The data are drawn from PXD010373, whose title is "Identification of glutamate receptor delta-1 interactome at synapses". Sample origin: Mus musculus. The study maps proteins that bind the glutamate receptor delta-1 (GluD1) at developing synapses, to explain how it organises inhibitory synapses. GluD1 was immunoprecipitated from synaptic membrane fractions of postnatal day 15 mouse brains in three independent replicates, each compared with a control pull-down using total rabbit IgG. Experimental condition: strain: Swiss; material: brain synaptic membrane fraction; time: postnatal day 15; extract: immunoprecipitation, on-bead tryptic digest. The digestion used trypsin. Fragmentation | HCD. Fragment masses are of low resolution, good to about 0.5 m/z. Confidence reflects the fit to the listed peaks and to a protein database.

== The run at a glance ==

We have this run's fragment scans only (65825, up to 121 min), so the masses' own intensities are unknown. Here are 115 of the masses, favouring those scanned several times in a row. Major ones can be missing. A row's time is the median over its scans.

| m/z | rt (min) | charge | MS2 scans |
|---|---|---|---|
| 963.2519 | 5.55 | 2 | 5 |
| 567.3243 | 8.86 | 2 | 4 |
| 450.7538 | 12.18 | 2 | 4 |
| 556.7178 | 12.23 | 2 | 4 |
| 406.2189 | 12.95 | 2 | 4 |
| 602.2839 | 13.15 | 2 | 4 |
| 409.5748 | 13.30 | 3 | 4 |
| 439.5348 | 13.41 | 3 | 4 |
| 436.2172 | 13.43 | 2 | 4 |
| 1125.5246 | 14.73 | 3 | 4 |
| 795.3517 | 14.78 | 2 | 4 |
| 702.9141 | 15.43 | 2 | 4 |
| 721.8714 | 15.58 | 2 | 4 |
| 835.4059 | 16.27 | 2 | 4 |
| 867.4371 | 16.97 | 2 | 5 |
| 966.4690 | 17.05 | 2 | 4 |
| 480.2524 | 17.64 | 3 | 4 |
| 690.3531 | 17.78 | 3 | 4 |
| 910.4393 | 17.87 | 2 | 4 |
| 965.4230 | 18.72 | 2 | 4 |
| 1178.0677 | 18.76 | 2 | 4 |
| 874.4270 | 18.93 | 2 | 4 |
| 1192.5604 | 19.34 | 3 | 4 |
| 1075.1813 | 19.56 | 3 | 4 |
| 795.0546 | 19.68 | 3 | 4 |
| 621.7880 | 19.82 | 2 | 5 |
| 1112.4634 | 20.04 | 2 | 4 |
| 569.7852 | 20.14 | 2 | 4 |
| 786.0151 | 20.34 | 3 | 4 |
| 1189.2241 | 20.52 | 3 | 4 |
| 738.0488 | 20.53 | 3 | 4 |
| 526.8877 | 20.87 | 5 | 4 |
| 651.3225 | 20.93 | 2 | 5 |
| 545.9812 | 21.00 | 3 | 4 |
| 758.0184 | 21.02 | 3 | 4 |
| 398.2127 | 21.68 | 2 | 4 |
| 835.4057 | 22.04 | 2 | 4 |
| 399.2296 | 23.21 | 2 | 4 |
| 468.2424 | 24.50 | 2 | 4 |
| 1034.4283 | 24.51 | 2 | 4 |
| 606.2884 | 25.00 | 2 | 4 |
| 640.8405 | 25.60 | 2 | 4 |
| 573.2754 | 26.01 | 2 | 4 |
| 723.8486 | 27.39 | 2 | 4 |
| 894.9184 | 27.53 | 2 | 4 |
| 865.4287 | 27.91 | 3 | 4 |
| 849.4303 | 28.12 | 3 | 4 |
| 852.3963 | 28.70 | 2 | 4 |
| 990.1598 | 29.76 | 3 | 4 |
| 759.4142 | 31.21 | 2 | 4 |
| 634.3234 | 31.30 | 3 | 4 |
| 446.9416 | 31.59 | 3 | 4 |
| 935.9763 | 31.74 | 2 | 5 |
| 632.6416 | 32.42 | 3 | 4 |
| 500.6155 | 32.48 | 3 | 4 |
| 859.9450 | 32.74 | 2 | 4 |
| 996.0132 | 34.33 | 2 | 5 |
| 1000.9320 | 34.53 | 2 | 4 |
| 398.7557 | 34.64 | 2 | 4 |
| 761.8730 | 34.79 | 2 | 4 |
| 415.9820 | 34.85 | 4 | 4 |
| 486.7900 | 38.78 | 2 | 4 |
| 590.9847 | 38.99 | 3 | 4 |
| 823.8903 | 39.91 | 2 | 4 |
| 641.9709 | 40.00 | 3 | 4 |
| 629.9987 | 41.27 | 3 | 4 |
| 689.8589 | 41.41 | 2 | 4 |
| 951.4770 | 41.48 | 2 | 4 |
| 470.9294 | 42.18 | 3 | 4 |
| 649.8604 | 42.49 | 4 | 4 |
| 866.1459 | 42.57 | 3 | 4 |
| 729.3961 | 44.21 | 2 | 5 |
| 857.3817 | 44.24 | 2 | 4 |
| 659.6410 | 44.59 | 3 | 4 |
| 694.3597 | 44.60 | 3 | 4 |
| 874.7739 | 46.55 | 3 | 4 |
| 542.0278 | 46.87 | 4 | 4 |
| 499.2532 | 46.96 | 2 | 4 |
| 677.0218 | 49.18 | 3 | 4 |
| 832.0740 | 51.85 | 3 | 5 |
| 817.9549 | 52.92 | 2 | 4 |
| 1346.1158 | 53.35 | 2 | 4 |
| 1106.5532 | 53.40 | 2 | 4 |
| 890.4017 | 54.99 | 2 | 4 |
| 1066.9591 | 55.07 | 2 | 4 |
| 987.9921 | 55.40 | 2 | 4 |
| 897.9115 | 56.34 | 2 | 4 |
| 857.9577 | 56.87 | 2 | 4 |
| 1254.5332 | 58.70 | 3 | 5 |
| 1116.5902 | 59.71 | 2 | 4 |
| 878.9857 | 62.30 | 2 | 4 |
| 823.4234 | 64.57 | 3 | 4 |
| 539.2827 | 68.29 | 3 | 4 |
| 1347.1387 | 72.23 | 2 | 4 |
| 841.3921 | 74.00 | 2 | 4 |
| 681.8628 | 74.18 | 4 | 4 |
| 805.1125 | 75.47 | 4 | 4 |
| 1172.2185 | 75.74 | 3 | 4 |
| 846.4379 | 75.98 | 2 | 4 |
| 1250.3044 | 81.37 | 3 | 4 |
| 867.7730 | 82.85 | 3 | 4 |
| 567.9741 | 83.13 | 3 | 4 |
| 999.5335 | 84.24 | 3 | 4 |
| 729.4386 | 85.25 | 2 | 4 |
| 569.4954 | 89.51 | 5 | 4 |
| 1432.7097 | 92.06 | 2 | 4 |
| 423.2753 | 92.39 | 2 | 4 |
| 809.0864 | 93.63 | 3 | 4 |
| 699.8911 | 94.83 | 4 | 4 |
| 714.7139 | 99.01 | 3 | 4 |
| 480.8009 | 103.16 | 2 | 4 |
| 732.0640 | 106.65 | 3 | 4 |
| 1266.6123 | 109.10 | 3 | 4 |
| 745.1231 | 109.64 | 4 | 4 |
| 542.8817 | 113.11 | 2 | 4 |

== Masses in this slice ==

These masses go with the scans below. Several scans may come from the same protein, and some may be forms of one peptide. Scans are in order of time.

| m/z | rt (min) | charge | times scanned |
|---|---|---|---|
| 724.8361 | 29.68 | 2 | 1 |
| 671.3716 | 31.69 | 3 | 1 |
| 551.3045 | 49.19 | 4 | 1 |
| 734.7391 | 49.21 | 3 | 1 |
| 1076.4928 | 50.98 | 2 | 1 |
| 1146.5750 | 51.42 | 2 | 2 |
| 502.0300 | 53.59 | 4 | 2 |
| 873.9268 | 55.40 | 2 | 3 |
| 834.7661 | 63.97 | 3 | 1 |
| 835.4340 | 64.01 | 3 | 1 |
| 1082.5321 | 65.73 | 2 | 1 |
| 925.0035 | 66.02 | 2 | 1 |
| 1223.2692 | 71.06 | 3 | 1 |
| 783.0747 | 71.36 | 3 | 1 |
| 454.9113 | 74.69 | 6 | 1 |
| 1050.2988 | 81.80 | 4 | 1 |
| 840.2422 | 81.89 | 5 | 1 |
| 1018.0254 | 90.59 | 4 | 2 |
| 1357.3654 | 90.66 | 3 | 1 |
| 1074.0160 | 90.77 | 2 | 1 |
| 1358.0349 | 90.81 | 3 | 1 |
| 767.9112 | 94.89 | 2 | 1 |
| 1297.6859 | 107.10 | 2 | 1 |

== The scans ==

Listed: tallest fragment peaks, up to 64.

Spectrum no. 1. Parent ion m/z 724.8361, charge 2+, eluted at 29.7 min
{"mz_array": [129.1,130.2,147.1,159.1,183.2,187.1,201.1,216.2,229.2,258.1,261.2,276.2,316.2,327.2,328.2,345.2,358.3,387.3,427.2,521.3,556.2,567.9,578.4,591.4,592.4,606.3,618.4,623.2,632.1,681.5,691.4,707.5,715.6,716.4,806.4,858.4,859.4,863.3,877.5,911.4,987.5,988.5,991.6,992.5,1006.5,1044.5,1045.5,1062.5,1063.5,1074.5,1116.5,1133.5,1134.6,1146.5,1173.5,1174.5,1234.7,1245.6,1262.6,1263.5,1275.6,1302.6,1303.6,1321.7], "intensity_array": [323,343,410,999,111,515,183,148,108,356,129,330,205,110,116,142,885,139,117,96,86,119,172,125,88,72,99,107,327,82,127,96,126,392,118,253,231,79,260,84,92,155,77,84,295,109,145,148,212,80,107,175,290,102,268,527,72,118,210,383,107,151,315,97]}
Assignment: SVEAAERDWEEK (prob. 99%)
From: SRC kinase signaling inhibitor 1 (Srcin1, Q9QWI6)
Identified fragments:
187.1	b2
147.1	y1
258.1	y2-H2O
276.2	y2
632.1	y10++
129.1	y1-H2O
1173.5	b10
858.4	b8
1262.6	y10
316.2	b3
1133.5	y9
1302.6	b11
1062.5	y8
1045.5	y8-NH3
387.3	b4
591.4	y4
1245.6	y10-NH3
1044.5	b9
1116.5	y9-NH3
681.5	y11++
991.6	y7

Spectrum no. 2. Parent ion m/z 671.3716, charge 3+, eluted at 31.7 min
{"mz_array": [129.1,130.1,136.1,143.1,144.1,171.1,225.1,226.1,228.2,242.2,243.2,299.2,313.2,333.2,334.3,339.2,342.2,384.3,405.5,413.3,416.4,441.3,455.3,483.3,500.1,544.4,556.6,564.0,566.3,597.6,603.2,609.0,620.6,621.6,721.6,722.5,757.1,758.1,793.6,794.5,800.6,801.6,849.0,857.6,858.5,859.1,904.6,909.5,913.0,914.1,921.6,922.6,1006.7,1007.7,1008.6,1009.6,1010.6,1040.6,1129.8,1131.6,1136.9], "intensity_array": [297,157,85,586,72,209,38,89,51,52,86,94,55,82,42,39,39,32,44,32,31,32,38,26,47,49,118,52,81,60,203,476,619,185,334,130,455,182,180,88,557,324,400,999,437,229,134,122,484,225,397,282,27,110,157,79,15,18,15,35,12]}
Assignment: GLQNSASDLRGQLQQLRK (prob. 99%)
From: a variant or close relative of SRC kinase signaling inhibitor 1 (Srcin1, Q9QWI6)
Identified fragments:
857.6	y15++
620.6	y10++
143.1	a2
800.6	y14++
757.1	y13++
921.6	y16++
721.6	y12++
129.1	y1-H2O
171.1	b2
299.2	b3
564.0	y9++
544.4	y4
500.1	b5
413.3	b4
416.4	y3
483.3	b5-NH3

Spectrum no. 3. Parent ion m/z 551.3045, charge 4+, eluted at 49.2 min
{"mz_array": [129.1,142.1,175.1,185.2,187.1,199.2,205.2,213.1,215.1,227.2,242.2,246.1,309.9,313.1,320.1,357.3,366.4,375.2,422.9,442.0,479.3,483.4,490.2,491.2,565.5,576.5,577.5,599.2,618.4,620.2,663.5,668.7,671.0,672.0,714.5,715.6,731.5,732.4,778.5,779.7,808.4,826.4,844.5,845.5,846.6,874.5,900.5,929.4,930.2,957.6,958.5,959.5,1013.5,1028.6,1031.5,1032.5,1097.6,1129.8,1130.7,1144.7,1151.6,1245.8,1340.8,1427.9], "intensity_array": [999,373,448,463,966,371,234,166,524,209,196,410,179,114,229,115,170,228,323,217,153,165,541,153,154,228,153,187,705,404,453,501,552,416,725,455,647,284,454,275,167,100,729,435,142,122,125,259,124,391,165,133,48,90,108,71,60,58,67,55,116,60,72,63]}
Assignment: LTMGMLKSPNTAILIKDEAR (prob. 99%)
From: SRC kinase signaling inhibitor 1 (Srcin1, Q9QWI6)
Identified fragments:
187.1	a2
844.5	y7
714.5	y13++
618.4	y5
731.5	y6
671.0	y12++
490.2	y4
215.1	b2
778.5	y14++
663.5	y18+++
175.1	y1
845.5	y7 isotope
246.1	y2
957.6	y8
422.9	y7++
732.4	y6 isotope
929.4	y17++
375.2	y3
309.9	y5++
366.4	y6++
958.5	y8 isotope
565.5	y10++
479.3	y8++
491.2	y4 isotope
900.5	y16++
357.3	y3-H2O or y6-H2O++
1028.6	y9
1340.8	y12
1427.9	y13
1245.8	b12
1129.8	y10

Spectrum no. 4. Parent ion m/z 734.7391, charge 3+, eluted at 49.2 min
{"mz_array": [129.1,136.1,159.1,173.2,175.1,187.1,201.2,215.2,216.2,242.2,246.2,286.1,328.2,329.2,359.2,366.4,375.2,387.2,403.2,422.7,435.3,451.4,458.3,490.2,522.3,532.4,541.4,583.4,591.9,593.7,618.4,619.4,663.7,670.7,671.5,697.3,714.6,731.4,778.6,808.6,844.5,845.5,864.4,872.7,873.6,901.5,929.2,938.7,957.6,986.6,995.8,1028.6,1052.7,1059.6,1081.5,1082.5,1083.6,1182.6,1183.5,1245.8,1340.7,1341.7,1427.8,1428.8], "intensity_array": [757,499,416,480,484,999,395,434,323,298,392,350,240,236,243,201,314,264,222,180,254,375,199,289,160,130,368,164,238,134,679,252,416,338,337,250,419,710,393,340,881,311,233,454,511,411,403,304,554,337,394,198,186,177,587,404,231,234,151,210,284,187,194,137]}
Same neutral mass as scan 3, in a different charge state and at about the same time. The peaks in common include that scan's y7, y8, y9, y13, y13++, y14++, y17++ and y18+++.
Assignment: LTMGMLKSPNTAILIKDEAR (prob. 99%)
From: SRC kinase signaling inhibitor 1 (Srcin1, Q9QWI6)
Identified fragments:
187.1	a2
844.5	y7
731.4	y6
618.4	y5
957.6	y8
175.1	y1
215.2	b2
714.6	y13++
663.7	y18+++
929.2	y17++
778.6	y14++
246.2	y2
375.2	y3
845.5	y7 isotope
490.2	y4
1340.7	y12 or b13-H2O
619.4	y5 isotope
697.3	y19+++
328.2	b3-H2O
403.2	b4
1245.8	b12
366.4	y6++
1028.6	y9
1427.8	y13
422.7	y7++ or b8-H2O++
1428.8	y13 isotope

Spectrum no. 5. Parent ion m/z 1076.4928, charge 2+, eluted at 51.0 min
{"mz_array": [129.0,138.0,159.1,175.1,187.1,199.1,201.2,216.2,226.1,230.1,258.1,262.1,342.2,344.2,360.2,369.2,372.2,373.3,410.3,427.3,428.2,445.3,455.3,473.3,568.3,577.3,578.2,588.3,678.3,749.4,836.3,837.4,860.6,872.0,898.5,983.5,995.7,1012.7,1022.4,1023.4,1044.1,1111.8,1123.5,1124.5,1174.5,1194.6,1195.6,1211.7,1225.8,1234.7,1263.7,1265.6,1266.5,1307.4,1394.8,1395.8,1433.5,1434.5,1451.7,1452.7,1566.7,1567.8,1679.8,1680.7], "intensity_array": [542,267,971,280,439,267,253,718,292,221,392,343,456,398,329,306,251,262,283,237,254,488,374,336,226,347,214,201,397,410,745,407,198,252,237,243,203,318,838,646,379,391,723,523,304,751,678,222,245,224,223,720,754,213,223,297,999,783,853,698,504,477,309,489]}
Assignment: SQSGILDGEAATWSATGEESR (prob. 99%)
From: Tuberin (Tsc2, Q61037)
Identified fragments:
159.1	Imm-W
1451.7	y14
1022.4	y9
1194.6	y11
836.3	y8
1123.5	y10
1265.6	y12
216.2	b2
1452.7	y14 isotope
1195.6	y11 isotope
1023.4	y9 isotope
1124.5	y10 isotope
1566.7	y15
1567.8	y15 isotope
342.2	b4-H2O
749.4	y7
837.4	y8 isotope
678.3	y6
455.3	b5-H2O
577.3	y5
262.1	y2
473.3	b5
360.2	b4
1679.8	y16
175.1	y1
199.1	b2-NH3
373.3	y3-H2O
568.3	b6-H2O
1394.8	y13

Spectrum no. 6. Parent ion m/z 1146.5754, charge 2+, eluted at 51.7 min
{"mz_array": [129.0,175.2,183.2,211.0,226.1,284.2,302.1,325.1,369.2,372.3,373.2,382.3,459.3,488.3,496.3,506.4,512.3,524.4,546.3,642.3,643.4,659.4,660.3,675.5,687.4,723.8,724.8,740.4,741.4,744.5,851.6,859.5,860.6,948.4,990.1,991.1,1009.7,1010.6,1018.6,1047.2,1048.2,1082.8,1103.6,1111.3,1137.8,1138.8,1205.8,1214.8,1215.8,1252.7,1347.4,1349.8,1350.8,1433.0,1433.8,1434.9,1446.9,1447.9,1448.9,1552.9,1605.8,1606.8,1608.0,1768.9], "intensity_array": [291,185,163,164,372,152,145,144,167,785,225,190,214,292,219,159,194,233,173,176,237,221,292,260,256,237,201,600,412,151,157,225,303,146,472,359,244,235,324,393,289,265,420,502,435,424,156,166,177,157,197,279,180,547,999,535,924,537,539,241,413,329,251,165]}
Assignment: AGAGGPLYGDGYGFRLPPSSPQK (prob. 99%)
From: a variant or close relative of SRC kinase signaling inhibitor 1 (Srcin1, Q9QWI6)
Identified fragments:
1433.8	y13
372.3	y3
740.4	y7
1434.9	y13 isotope
1111.3	y22++
990.1	y18++
1137.8	prec-H2O++
1605.8	y15
1047.2	y20++
1606.8	y15 isotope
1018.6	y19++
129.0	b2
1082.8	y21++
687.4	b8
1552.9	b16
643.4	y6
524.4	b7
859.5	b10
373.2	y3 isotope
659.4	a8
496.3	a7
459.3	y4
546.3	y5
1768.9	y16
506.4	b7-H2O
744.5	b9

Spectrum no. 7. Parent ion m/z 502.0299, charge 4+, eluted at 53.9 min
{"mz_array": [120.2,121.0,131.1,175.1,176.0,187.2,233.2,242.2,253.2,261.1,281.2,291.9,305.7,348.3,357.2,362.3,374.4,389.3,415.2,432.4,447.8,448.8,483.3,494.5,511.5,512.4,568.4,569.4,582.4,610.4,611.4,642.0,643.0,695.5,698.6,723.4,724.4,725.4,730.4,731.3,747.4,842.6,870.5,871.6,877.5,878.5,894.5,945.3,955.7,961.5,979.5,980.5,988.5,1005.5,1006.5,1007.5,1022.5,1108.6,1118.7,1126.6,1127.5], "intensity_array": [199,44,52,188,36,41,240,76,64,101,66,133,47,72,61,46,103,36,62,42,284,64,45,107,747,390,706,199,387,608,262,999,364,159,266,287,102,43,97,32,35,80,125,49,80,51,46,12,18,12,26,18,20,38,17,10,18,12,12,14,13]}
Assignment: LRSPGVLFLQFGEETRR (prob. 99%)
From: SRC kinase signaling inhibitor 1 (Srcin1, Q9QWI6)
Identified fragments:
642.0	y10++
511.5	y8++
568.4	y9++
610.4	b6
723.4	b7
447.8	y7++
698.6	y11++
611.4	b6 isotope
120.2	Imm-F
175.1	y1
695.5	a7
870.5	b8
374.4	y6++
724.4	b7 isotope
730.4	y6-NH3
877.5	y7-NH3
842.6	a8
242.2	a2
281.2	y4++
253.2	b2-NH3
415.2	y3-NH3
357.2	b3
878.5	y7-NH3 isotope
871.6	b8 isotope
305.7	b6++
362.3	b7++
894.5	y7
432.4	y3
1005.5	y8-NH3
747.4	y6
731.3	y6-NH3 isotope
1022.5	y8
1006.5	y8-NH3 isotope

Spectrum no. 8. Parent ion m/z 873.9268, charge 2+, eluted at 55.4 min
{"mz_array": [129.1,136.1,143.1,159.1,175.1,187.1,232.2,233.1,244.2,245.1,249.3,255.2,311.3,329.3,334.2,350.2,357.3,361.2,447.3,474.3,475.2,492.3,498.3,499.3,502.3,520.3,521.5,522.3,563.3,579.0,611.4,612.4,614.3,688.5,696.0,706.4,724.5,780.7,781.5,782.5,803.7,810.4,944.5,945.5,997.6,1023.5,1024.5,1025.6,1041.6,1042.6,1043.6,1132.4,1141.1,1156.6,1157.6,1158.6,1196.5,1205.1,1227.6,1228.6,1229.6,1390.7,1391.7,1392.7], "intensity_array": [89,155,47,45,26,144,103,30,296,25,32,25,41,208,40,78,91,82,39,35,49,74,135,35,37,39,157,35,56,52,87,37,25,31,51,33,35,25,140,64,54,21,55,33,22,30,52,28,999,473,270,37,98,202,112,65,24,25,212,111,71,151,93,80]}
Assignment: GEGLYADPYGLLHEGR (prob. 99%)
From: SRC kinase signaling inhibitor 1 (Srcin1, Q9QWI6)
Identified fragments:
1041.6	y9
1042.6	y9 isotope
244.2	b3
1227.6	y11
329.3	a4
1156.6	y10
521.5	y9++
136.1	Imm-Y
1390.7	y12
187.1	b2
781.5	y7
498.3	y4
1157.6	y10 isotope
1228.6	y11 isotope
232.2	y2
1391.7	y12 isotope
357.3	b4
611.4	y5
361.2	y3
492.3	a5
782.5	y7 isotope
563.3	a6
944.5	y8
1024.5	y9-NH3
579.0	y10++
696.0	y12++
159.1	a2
520.3	b5
502.3	b5-H2O
612.4	y5 isotope
499.3	y4 isotope
724.5	y6
945.5	y8 isotope
1023.5	b10
1025.6	y9-NH3 isotope
175.1	y1
614.3	y11++

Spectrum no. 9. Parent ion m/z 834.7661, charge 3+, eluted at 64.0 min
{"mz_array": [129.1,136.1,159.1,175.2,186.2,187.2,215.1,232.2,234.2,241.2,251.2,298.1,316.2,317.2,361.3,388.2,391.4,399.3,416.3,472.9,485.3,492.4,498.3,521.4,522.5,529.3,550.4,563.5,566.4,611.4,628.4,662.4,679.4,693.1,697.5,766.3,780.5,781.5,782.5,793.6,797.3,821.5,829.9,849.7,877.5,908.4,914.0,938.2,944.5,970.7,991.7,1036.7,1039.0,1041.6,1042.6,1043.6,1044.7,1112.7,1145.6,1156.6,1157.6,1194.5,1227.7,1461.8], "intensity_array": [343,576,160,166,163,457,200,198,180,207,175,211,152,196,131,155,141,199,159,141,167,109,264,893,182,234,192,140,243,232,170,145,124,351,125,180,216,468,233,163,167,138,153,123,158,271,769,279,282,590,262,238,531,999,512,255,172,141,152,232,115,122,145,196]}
Relative to scan 8, this peptide measures about 755.44 Da heavier. The peaks in common include scan 8's y3, y4, y5, y7, y8, y9, y10 and y11. Shifted by that mass: scan 8's b4 to 1112.7 (b12 here).
Assignment: AGGMVLVKGEGLYADPYGLLHEGR (prob. 99%)
From: SRC kinase signaling inhibitor 1 (Srcin1, Q9QWI6)
Identified fragments:
1041.6	y9
521.4	y9++ or y14+++
136.1	Imm-Y
1042.6	y9 isotope
781.5	y7
129.1	b2
944.5	y8
498.3	y4
529.3	b6
782.5	y7 isotope
611.4	y5
1156.6	y10
215.1	y2-NH3
232.2	y2
317.2	b4
1461.8	b15
628.4	b7
175.2	y1
186.2	b3
416.3	b5
388.2	a5
1227.7	y11
472.9	y8++
391.4	y7++
1112.7	b12
361.3	y3
1157.6	y10 isotope

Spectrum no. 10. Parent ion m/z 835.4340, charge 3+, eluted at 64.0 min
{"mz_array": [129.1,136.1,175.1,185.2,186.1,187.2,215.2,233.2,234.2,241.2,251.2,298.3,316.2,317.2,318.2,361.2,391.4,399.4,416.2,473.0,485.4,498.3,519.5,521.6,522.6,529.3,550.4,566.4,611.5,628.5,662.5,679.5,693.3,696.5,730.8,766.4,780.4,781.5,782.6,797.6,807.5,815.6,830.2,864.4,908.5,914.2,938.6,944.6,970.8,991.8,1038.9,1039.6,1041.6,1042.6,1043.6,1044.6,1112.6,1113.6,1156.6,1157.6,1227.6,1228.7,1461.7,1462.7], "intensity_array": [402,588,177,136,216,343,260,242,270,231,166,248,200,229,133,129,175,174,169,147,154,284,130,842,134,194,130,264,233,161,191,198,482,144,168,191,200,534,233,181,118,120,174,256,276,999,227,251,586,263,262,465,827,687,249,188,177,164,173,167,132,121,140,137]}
Assignment: AGGMVLVKGEGLYADPYGLLHEGR selected as M+2 (prob. 99%)
From: SRC kinase signaling inhibitor 1 (Srcin1, Q9QWI6)
Identified fragments:
521.6	y9++
1041.6	y9
1042.6	y9 isotope
136.1	Imm-Y
781.5	y7
129.1	b2
498.3	y4
944.6	y8
782.6	y7 isotope
611.5	y5
317.2	b4
186.1	b3
529.3	b6
175.1	y1
1112.6	b12
391.4	y7++
1156.6	y10
416.2	b5
628.5	b7
473.0	y8++
1461.7	b15
1462.7	b15 isotope
1227.6	y11
361.2	y3
1228.7	y11 isotope

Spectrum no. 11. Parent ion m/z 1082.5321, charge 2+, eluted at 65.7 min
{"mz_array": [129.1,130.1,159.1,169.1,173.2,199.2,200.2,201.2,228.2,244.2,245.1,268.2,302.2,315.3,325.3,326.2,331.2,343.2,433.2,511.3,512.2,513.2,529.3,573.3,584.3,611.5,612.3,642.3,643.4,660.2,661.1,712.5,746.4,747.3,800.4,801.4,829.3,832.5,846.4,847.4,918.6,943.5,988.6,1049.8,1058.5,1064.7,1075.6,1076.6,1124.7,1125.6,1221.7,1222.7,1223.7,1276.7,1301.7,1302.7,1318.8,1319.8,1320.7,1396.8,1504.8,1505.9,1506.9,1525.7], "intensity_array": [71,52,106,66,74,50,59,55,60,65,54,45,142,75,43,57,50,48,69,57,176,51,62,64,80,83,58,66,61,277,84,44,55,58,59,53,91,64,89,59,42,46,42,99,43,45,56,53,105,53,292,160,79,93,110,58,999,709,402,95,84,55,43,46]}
Assignment: QVDEGMWPPPNNLLNQSPK (prob. 99%)
From: SRC kinase signaling inhibitor 1 (Srcin1, Q9QWI6)
Identified fragments:
1318.8	y12
1319.8	y12 isotope
1221.7	y11
660.2	b6 or y12++
512.2	b5-NH3
1222.7	y11 isotope
1301.7	y12-NH3
159.1	Imm-W
1124.7	y10
829.3	b7-NH3
846.4	b7
1504.8	y13
611.5	y11++
315.3	a3
129.1	y1-H2O
642.3	b6-H2O
244.2	y2
573.3	y5
529.3	b5
228.2	b2
847.4	b7 isotope
200.2	a2
1302.7	y12-NH3 isotope
511.3	b5-H2O
326.2	b3-NH3
1505.9	y13 isotope
1125.6	y10 isotope
513.2	b5-NH3 isotope
331.2	y3
343.2	b3
943.5	b8
325.3	b3-H2O

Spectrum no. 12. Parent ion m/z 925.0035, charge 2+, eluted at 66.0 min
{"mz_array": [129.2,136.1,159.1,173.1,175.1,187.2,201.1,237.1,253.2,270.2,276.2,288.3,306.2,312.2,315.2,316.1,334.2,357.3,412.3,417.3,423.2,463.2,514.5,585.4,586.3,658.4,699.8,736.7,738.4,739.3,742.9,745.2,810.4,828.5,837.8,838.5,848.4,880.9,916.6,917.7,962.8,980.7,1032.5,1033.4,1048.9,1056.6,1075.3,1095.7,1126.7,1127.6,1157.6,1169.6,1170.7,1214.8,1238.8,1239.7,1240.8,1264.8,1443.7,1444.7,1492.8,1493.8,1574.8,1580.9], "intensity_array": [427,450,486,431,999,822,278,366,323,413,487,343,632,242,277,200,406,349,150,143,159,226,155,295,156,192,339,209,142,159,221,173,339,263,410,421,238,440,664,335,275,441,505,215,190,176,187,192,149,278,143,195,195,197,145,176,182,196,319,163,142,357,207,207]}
Against scan 7, the neutral mass is about 156.10 Da lighter. Recurring here: that scan's b3 and y1. Shifted by that mass: that scan's y3 to 276.2 (y2 here), y7 to 738.4 (y6 here).
Assignment: LRSPGVLFLQFGEETR (prob. 99%)
From: SRC kinase signaling inhibitor 1 (Srcin1, Q9QWI6)
Identified fragments:
175.1	y1
276.2	y2
270.2	b2
357.3	b3
253.2	b2-NH3
848.4	y7-H2O
658.4	b12++
1240.8	b11-H2O
1239.7	y10
1126.7	y9
738.4	y6
1492.8	y13

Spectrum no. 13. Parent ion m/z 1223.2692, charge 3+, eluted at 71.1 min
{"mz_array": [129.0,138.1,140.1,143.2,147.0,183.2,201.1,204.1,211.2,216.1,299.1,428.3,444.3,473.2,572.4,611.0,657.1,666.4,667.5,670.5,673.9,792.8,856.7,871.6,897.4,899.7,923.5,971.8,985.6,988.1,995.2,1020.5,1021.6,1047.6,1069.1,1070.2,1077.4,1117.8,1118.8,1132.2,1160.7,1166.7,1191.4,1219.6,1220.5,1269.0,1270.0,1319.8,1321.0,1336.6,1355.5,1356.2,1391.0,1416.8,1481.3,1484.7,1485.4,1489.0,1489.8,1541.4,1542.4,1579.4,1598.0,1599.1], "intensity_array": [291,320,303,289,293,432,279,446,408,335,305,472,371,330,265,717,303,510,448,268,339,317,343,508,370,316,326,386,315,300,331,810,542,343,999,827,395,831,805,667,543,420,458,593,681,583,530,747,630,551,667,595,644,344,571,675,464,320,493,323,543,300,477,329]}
Assignment: SQSGILDGEAATWSATGEESRITVPPEGPLPSSSPR selected as M+1 (prob. 90%)
From: Tuberin (Tsc2, Q61037)
Identified fragments:
1319.8	y13 or y25++
1220.5	y12
1355.5	y26++
1391.0	y27++
1269.0	y24++
1598.0	y31++
897.4	y9
216.1	b2
473.2	b5
1541.4	y30++
143.2	b3-H2O++

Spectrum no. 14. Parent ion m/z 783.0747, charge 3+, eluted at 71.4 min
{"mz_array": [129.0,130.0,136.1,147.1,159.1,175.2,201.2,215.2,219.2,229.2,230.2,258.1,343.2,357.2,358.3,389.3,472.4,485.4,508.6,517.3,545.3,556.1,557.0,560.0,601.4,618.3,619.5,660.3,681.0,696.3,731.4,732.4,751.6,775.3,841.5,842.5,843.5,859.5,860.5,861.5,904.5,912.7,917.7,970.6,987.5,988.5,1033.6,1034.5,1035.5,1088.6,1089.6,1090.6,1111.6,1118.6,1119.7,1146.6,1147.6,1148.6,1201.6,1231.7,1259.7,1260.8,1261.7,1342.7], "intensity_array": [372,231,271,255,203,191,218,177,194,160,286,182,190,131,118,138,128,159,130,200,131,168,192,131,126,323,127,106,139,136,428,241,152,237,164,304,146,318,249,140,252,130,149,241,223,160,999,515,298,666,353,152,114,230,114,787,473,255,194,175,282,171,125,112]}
Assignment: LRYLNDEELITQQLNDLEK (prob. 99%)
From: SRC kinase signaling inhibitor 1 (Srcin1, Q9QWI6)
Identified fragments:
1033.6	b8
1146.6	b9
1088.6	y9
1034.5	b8 isotope
1147.6	b9 isotope
731.4	y6
129.0	y1-H2O
1089.6	y9 isotope
618.3	y5
859.5	y7
1259.7	b10
136.1	Imm-Y
147.1	y1
904.5	b7
732.4	y6 isotope
775.3	b6
987.5	y8
517.3	b8++
1201.6	y10
258.1	y2-H2O
1260.8	b10 isotope
841.5	y7-H2O
988.5	y8 isotope
681.0	b11++
389.3	y3
619.5	y5 isotope
601.4	y10++
1342.7	b11-H2O
660.3	b5

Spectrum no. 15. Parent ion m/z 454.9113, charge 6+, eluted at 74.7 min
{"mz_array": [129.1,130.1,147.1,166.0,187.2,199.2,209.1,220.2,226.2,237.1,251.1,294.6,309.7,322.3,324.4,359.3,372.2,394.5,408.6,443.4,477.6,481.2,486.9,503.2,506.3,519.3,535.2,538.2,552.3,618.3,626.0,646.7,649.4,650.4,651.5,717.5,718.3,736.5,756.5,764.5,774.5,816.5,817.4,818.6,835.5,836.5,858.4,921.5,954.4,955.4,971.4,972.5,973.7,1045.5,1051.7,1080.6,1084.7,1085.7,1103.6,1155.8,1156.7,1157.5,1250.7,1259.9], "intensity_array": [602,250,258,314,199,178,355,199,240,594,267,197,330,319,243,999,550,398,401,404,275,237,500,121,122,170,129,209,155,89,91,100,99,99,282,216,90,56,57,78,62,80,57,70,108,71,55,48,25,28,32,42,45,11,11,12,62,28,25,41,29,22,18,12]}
Assignment: VHITHEVSSLDTLHALIAHMFPQK (prob. 99%)
From: SRC kinase signaling inhibitor 1 (Srcin1, Q9QWI6)
Identified fragments:
359.3	b6++
129.1	y1-H2O
237.1	b2
372.2	y3
408.6	b7++
394.5	y6++
209.1	a2
322.3	a3
651.5	b12-H2O++
147.1	y1
226.2	b4++
294.6	b5++
519.3	y4
552.3	b10++
503.2	y13+++
650.4	y5
816.5	b7
1084.7	y9
858.4	y7
972.5	b9-H2O
1155.8	y10
971.4	y8
1156.7	y10 isotope
1085.7	y9 isotope
955.4	y17++

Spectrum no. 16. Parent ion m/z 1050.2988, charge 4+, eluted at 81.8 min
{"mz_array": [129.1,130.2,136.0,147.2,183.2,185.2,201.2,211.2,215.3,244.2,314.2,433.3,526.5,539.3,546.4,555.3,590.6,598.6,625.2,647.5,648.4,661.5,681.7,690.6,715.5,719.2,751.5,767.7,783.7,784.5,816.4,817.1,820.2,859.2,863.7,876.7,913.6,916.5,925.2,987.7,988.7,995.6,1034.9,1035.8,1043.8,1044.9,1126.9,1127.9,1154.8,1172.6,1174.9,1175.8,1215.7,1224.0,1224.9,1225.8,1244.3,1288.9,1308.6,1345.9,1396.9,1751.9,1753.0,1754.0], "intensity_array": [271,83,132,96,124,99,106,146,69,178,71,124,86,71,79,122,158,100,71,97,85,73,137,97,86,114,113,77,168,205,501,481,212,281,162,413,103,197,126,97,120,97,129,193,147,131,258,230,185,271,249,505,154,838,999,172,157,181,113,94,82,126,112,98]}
Assignment: KVAAETDFSKGLDFEIPPPSPPLN[+0.9840]LHELSGPAEGTPLTPK (prob. 50%) / KVAAETDFSKGLDFEIPPPSPPLNLHELSGPAEGTPLTPK selected as M+1 (prob. 40%)
The 1 Da shift has two readings: isotope or deamidation.
From: SRC kinase signaling inhibitor 1 (Srcin1, Q9QWI6)
Identified fragments (first sequence):
1224.0	y24++
1175.8	y23++
816.4	y24+++
876.7	b16++
129.1	y1-H2O
1126.9	y22++
820.2	b15++
1154.8	y12
244.2	y2
211.2	b2-NH3
1034.9	y20++
1751.9	b16
925.2	b17++
555.3	y5
1753.0	b16 isotope
913.6	y9
690.6	y20+++
147.2	y1
715.5	b7
1396.9	y14
767.7	y15++
539.3	b10++

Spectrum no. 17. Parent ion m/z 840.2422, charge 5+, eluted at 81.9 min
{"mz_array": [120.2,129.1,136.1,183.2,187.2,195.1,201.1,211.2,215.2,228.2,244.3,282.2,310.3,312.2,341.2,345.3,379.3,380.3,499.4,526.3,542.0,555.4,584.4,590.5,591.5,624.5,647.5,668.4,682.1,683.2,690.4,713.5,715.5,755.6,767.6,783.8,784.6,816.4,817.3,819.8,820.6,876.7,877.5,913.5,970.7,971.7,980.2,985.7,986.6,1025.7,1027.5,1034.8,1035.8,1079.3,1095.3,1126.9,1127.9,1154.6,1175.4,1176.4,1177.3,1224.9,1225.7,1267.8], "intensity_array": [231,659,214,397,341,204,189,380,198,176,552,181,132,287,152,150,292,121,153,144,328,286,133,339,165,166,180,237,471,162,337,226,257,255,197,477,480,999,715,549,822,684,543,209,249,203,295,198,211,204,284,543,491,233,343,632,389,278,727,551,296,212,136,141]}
Assignment: KVAAETDFSKGLDFEIPPPSPPLNLHELSGPAEGTPLTPK (prob. 99%)
From: SRC kinase signaling inhibitor 1 (Srcin1, Q9QWI6)
Identified fragments:
816.4	y24+++
1175.4	y23++
876.7	b16++
129.1	y1-H2O
1126.9	y22++
244.3	y2
819.8	b15++
1034.8	y20++
783.8	y23+++
682.1	b13++
690.4	y20+++
555.4	y5
1154.6	y12
715.5	b7
755.6	b14++
120.2	Imm-F
713.5	y7
913.5	y9
1025.7	y20-H2O++
767.6	y15++
282.2	b3-NH3
228.2	b2
624.5	b12++
499.4	b5
345.3	y3
1267.8	y13

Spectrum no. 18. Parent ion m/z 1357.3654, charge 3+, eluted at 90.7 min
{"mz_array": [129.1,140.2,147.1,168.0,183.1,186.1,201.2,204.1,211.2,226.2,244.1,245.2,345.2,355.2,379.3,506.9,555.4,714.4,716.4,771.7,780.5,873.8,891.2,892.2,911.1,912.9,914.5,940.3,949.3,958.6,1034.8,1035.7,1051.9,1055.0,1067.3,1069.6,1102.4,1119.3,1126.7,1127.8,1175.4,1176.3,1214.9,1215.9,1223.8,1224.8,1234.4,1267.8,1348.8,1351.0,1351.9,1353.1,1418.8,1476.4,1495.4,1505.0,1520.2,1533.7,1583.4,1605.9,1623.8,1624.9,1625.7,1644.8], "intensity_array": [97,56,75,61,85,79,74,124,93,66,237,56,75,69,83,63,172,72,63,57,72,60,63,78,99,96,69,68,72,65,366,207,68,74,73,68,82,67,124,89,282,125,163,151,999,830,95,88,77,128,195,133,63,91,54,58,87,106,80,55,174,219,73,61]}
Assignment: VAAETDFSKGLDFEIPPPSPPLNLHELSGPAEGTPLTPK selected as M+1 (prob. 90%)
From: SRC kinase signaling inhibitor 1 (Srcin1, Q9QWI6)
Identified fragments:
1223.8	y24++
1034.8	y20++
1175.4	y23++
244.1	y2
1624.9	y31++
1623.8	b15
555.4	y5
1214.9	y24-H2O++
1351.0	prec-H2O+++
1126.7	y22++
1533.7	y15
129.1	y1-H2O
1267.8	y13
1102.4	b11-NH3
186.1	b4++
345.2	y3
147.1	y1
949.3	b9
226.2	y2-H2O
716.4	b7-H2O

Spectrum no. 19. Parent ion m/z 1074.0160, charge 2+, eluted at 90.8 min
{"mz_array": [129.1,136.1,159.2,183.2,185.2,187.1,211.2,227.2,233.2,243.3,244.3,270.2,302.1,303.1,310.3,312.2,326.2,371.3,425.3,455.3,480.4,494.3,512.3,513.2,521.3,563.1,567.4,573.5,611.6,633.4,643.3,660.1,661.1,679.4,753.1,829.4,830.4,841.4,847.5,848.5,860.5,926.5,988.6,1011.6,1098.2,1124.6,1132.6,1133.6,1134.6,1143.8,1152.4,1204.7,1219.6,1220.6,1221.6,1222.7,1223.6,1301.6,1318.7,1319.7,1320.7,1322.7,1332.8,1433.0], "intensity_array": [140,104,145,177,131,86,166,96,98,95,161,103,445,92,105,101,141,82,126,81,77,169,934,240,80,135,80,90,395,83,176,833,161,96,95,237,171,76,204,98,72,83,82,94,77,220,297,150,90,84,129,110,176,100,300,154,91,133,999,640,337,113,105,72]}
Compared with scan 11, the neutral mass is about 17.03 Da lighter. Recurring here: that scan's y2, y5, y10, y11, y11++ and y12. Shifted by that mass: that scan's b2 to 211.2, b3 to 326.2, b5 to 512.3, b7 to 829.4, b8 to 926.5.
Assignment: [-17.0265]-QVDEGMWPPPNNLLNQSPK (prob. 99%)
From: SRC kinase signaling inhibitor 1 (Srcin1, Q9QWI6)
Identified fragments:
1318.7	y12
512.3	b5
660.1	y12++
1319.7	y12 isotope
611.6	y11++
1221.6	y11
513.2	b5 isotope
829.4	b7
1124.6	y10
183.2	a2
643.3	b6
494.3	b5-H2O
211.2	b2
244.3	y2
1222.7	y11 isotope
159.2	Imm-W
326.2	b3
129.1	y1-H2O
563.1	y10++
227.2	y2-NH3
753.1	y13++
573.5	y5
926.5	b8
455.3	b4

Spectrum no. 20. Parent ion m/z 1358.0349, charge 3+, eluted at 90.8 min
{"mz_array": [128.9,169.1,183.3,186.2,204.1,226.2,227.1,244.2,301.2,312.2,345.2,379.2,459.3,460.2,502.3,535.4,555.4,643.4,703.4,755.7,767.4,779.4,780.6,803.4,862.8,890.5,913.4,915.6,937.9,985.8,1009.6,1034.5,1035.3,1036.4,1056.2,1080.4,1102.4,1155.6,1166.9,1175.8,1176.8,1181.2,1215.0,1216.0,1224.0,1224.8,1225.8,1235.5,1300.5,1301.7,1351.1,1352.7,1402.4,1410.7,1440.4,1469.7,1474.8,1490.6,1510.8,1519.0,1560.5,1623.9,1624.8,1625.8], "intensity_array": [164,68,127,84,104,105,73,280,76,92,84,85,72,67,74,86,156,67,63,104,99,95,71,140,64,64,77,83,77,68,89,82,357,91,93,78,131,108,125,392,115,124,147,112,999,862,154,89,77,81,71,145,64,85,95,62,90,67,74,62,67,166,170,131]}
Assignment: VAAETDFSKGLDFEIPPPSPPLNLHELSGPAEGTPLTPK selected as M+3 (prob. 85%)
From: SRC kinase signaling inhibitor 1 (Srcin1, Q9QWI6)
Identified fragments:
1224.0	y24++
244.2	y2
1623.9	b15
555.4	y5
803.4	b8-H2O
1102.4	b11-NH3
226.2	y2-H2O
755.7	b14++
767.4	y15++
186.2	b4++
345.2	y3
1034.5	y20++
1300.5	y37+++
913.4	y9
1510.8	b14
1351.1	prec-H2O+++

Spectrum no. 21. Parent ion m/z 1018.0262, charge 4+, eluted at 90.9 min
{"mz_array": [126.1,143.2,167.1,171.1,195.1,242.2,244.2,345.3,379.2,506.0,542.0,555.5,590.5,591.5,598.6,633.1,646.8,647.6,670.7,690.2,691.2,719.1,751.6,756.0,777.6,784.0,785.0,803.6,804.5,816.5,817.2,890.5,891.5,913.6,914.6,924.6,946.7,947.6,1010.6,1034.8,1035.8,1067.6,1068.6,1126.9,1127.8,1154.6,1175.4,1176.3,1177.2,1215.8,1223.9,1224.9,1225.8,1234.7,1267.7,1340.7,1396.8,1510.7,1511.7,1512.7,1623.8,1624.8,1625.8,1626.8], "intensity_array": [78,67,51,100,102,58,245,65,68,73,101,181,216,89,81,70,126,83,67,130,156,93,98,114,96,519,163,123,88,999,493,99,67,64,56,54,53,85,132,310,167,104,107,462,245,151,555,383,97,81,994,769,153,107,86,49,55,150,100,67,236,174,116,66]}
Relative to scan 17, this peptide measures about 128.10 Da lighter. Shared peaks include that scan's y9, y12, y13, y20++, y22++, y23++, y23+++ and y24+++. Shifted by that mass, divided by the ion's charge: scan 17's b15++ to 756.0 (b14++ here).
Assignment: VAAETDFSKGLDFEIPPPSPPLNLHELSGPAEGTPLTPK (prob. 99%)
From: SRC kinase signaling inhibitor 1 (Srcin1, Q9QWI6)
Identified fragments:
816.5	y24+++
1223.9	y24++
1175.4	y23++
784.0	y23+++
1126.9	y22++
1034.8	y20++
244.2	y2
1623.8	b15
555.5	y5
1154.6	y12
1510.7	b14
1010.6	y10
756.0	b14++
1234.7	b12
1067.6	y11
171.1	b2
1511.7	b14 isotope
751.6	y22+++
719.1	y21+++
1267.7	y13
506.0	y10++
143.2	a2
345.3	y3
913.6	y9
242.2	b3
1396.8	y14

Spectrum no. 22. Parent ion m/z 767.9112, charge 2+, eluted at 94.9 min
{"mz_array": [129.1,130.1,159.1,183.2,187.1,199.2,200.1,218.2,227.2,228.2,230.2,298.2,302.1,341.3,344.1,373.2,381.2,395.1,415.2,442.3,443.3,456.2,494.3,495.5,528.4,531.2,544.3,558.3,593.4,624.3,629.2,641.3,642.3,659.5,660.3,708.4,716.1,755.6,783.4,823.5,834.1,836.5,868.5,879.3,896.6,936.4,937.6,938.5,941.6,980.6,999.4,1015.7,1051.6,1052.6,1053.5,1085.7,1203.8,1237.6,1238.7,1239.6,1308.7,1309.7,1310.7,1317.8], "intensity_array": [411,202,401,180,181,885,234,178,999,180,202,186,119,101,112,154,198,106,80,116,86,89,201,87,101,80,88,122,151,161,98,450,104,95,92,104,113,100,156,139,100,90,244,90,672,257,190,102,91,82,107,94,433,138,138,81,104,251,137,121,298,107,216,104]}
Assignment: LLAWDLDDVLYAK (prob. 99%)
From: Galactose-3-O-sulfotransferase 3 (Gal3st3, P61315)
Identified fragments:
227.2	b2
199.2	a2
1051.6	y9
129.1	y1-H2O
159.1	Imm-W
1308.7	y11
936.4	y8
1237.6	y10
494.3	y4
381.2	y3
937.6	y8 isotope
298.2	b3
218.2	y2
593.4	y5
823.5	y7
1052.6	y9 isotope
1238.7	y10 isotope
1309.7	y11 isotope
708.4	y6
1317.8	b11
456.2	a4
495.5	y4 isotope

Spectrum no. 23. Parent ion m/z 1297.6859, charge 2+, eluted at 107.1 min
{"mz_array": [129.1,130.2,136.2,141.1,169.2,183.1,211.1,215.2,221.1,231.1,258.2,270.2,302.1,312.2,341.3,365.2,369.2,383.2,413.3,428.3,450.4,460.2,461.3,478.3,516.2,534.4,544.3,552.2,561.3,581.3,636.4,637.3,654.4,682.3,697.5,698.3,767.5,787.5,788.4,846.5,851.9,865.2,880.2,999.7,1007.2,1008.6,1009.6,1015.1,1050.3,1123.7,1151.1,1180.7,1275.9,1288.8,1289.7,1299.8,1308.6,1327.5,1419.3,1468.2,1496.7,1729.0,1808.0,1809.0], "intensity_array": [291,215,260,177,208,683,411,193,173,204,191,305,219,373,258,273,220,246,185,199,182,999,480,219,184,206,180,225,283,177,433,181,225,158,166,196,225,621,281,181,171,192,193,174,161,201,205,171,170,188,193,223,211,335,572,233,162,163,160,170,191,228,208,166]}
Assignment: [-17.0265]-QIASLTGLVQSALLRGSEPETPSEK (prob. 90%)
From: SRC kinase signaling inhibitor 1 (Srcin1, Q9QWI6)
Identified fragments:
460.2	y4
787.5	y7
636.4	b7-H2O
1288.8	prec-H2O++
129.1	y1-H2O
561.3	y5
788.4	y7 isotope
365.2	b4-H2O
383.2	b4
1729.0	y16
654.4	b7
767.5	b8
478.3	b5-H2O
1808.0	b18
865.2	y16++
258.2	y2-H2O
1496.7	y14-NH3
544.3	y5-NH3
999.7	y19++
1050.3	y20++
1809.0	b18 isotope

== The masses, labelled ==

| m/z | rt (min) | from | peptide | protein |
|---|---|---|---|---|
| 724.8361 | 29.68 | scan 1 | SVEAAERDWEEK | Srcin1 |
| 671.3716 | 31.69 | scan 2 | GLQNSASDLRGQLQQLRK | a variant or close relative of Srcin1 |
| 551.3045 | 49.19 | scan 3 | LTMGMLKSPNTAILIKDEAR | Srcin1 |
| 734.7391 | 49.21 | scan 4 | LTMGMLKSPNTAILIKDEAR | Srcin1 |
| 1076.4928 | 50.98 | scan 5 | SQSGILDGEAATWSATGEESR | Tsc2 |
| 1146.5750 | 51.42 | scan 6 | AGAGGPLYGDGYGFRLPPSSPQK | a variant or close relative of Srcin1 |
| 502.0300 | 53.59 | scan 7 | LRSPGVLFLQFGEETRR | Srcin1 |
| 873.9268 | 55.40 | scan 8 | GEGLYADPYGLLHEGR | Srcin1 |
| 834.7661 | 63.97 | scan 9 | AGGMVLVKGEGLYADPYGLLHEGR | Srcin1 |
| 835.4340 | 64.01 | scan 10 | AGGMVLVKGEGLYADPYGLLHEGR selected as M+2 | Srcin1 |
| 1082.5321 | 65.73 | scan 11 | QVDEGMWPPPNNLLNQSPK | Srcin1 |
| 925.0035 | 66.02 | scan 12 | LRSPGVLFLQFGEETR | Srcin1 |
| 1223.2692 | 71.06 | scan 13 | SQSGILDGEAATWSATGEESRITVPPEGPLPSSSPR selected as M+1 | Tsc2 |
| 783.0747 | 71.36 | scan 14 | LRYLNDEELITQQLNDLEK | Srcin1 |
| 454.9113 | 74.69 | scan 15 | VHITHEVSSLDTLHALIAHMFPQK | Srcin1 |
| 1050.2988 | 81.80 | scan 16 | KVAAETDFSKGLDFEIPPPSPPLN[+0.9840]LHELSGPAEGTPLTPK (uncertain) | Srcin1 |
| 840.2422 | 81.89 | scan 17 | KVAAETDFSKGLDFEIPPPSPPLNLHELSGPAEGTPLTPK | Srcin1 |
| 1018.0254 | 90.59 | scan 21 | VAAETDFSKGLDFEIPPPSPPLNLHELSGPAEGTPLTPK | Srcin1 |
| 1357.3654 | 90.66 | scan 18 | VAAETDFSKGLDFEIPPPSPPLNLHELSGPAEGTPLTPK selected as M+1 | Srcin1 |
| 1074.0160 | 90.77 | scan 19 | [-17.0265]-QVDEGMWPPPNNLLNQSPK | Srcin1 |
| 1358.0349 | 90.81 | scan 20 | VAAETDFSKGLDFEIPPPSPPLNLHELSGPAEGTPLTPK selected as M+3 | Srcin1 |
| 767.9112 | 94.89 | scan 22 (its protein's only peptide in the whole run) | LLAWDLDDVLYAK | Gal3st3 (rests on one peptide) |
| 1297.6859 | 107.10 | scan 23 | [-17.0265]-QIASLTGLVQSALLRGSEPETPSEK | Srcin1 |

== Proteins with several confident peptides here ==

- Scans 1, 2, 3, 4, 6, 7, 8, 9, 10, 11, 12, 14, 15, 16, 17, 18, 19, 20, 21 and 23: 14 peptides of SRC kinase signaling inhibitor 1 (Srcin1, Q9QWI6) or of its close relatives.
- Scans 5 and 13: 2 peptides of Tuberin (Tsc2, Q61037). These scans cover residues 1419-1454 of its 1814 residues.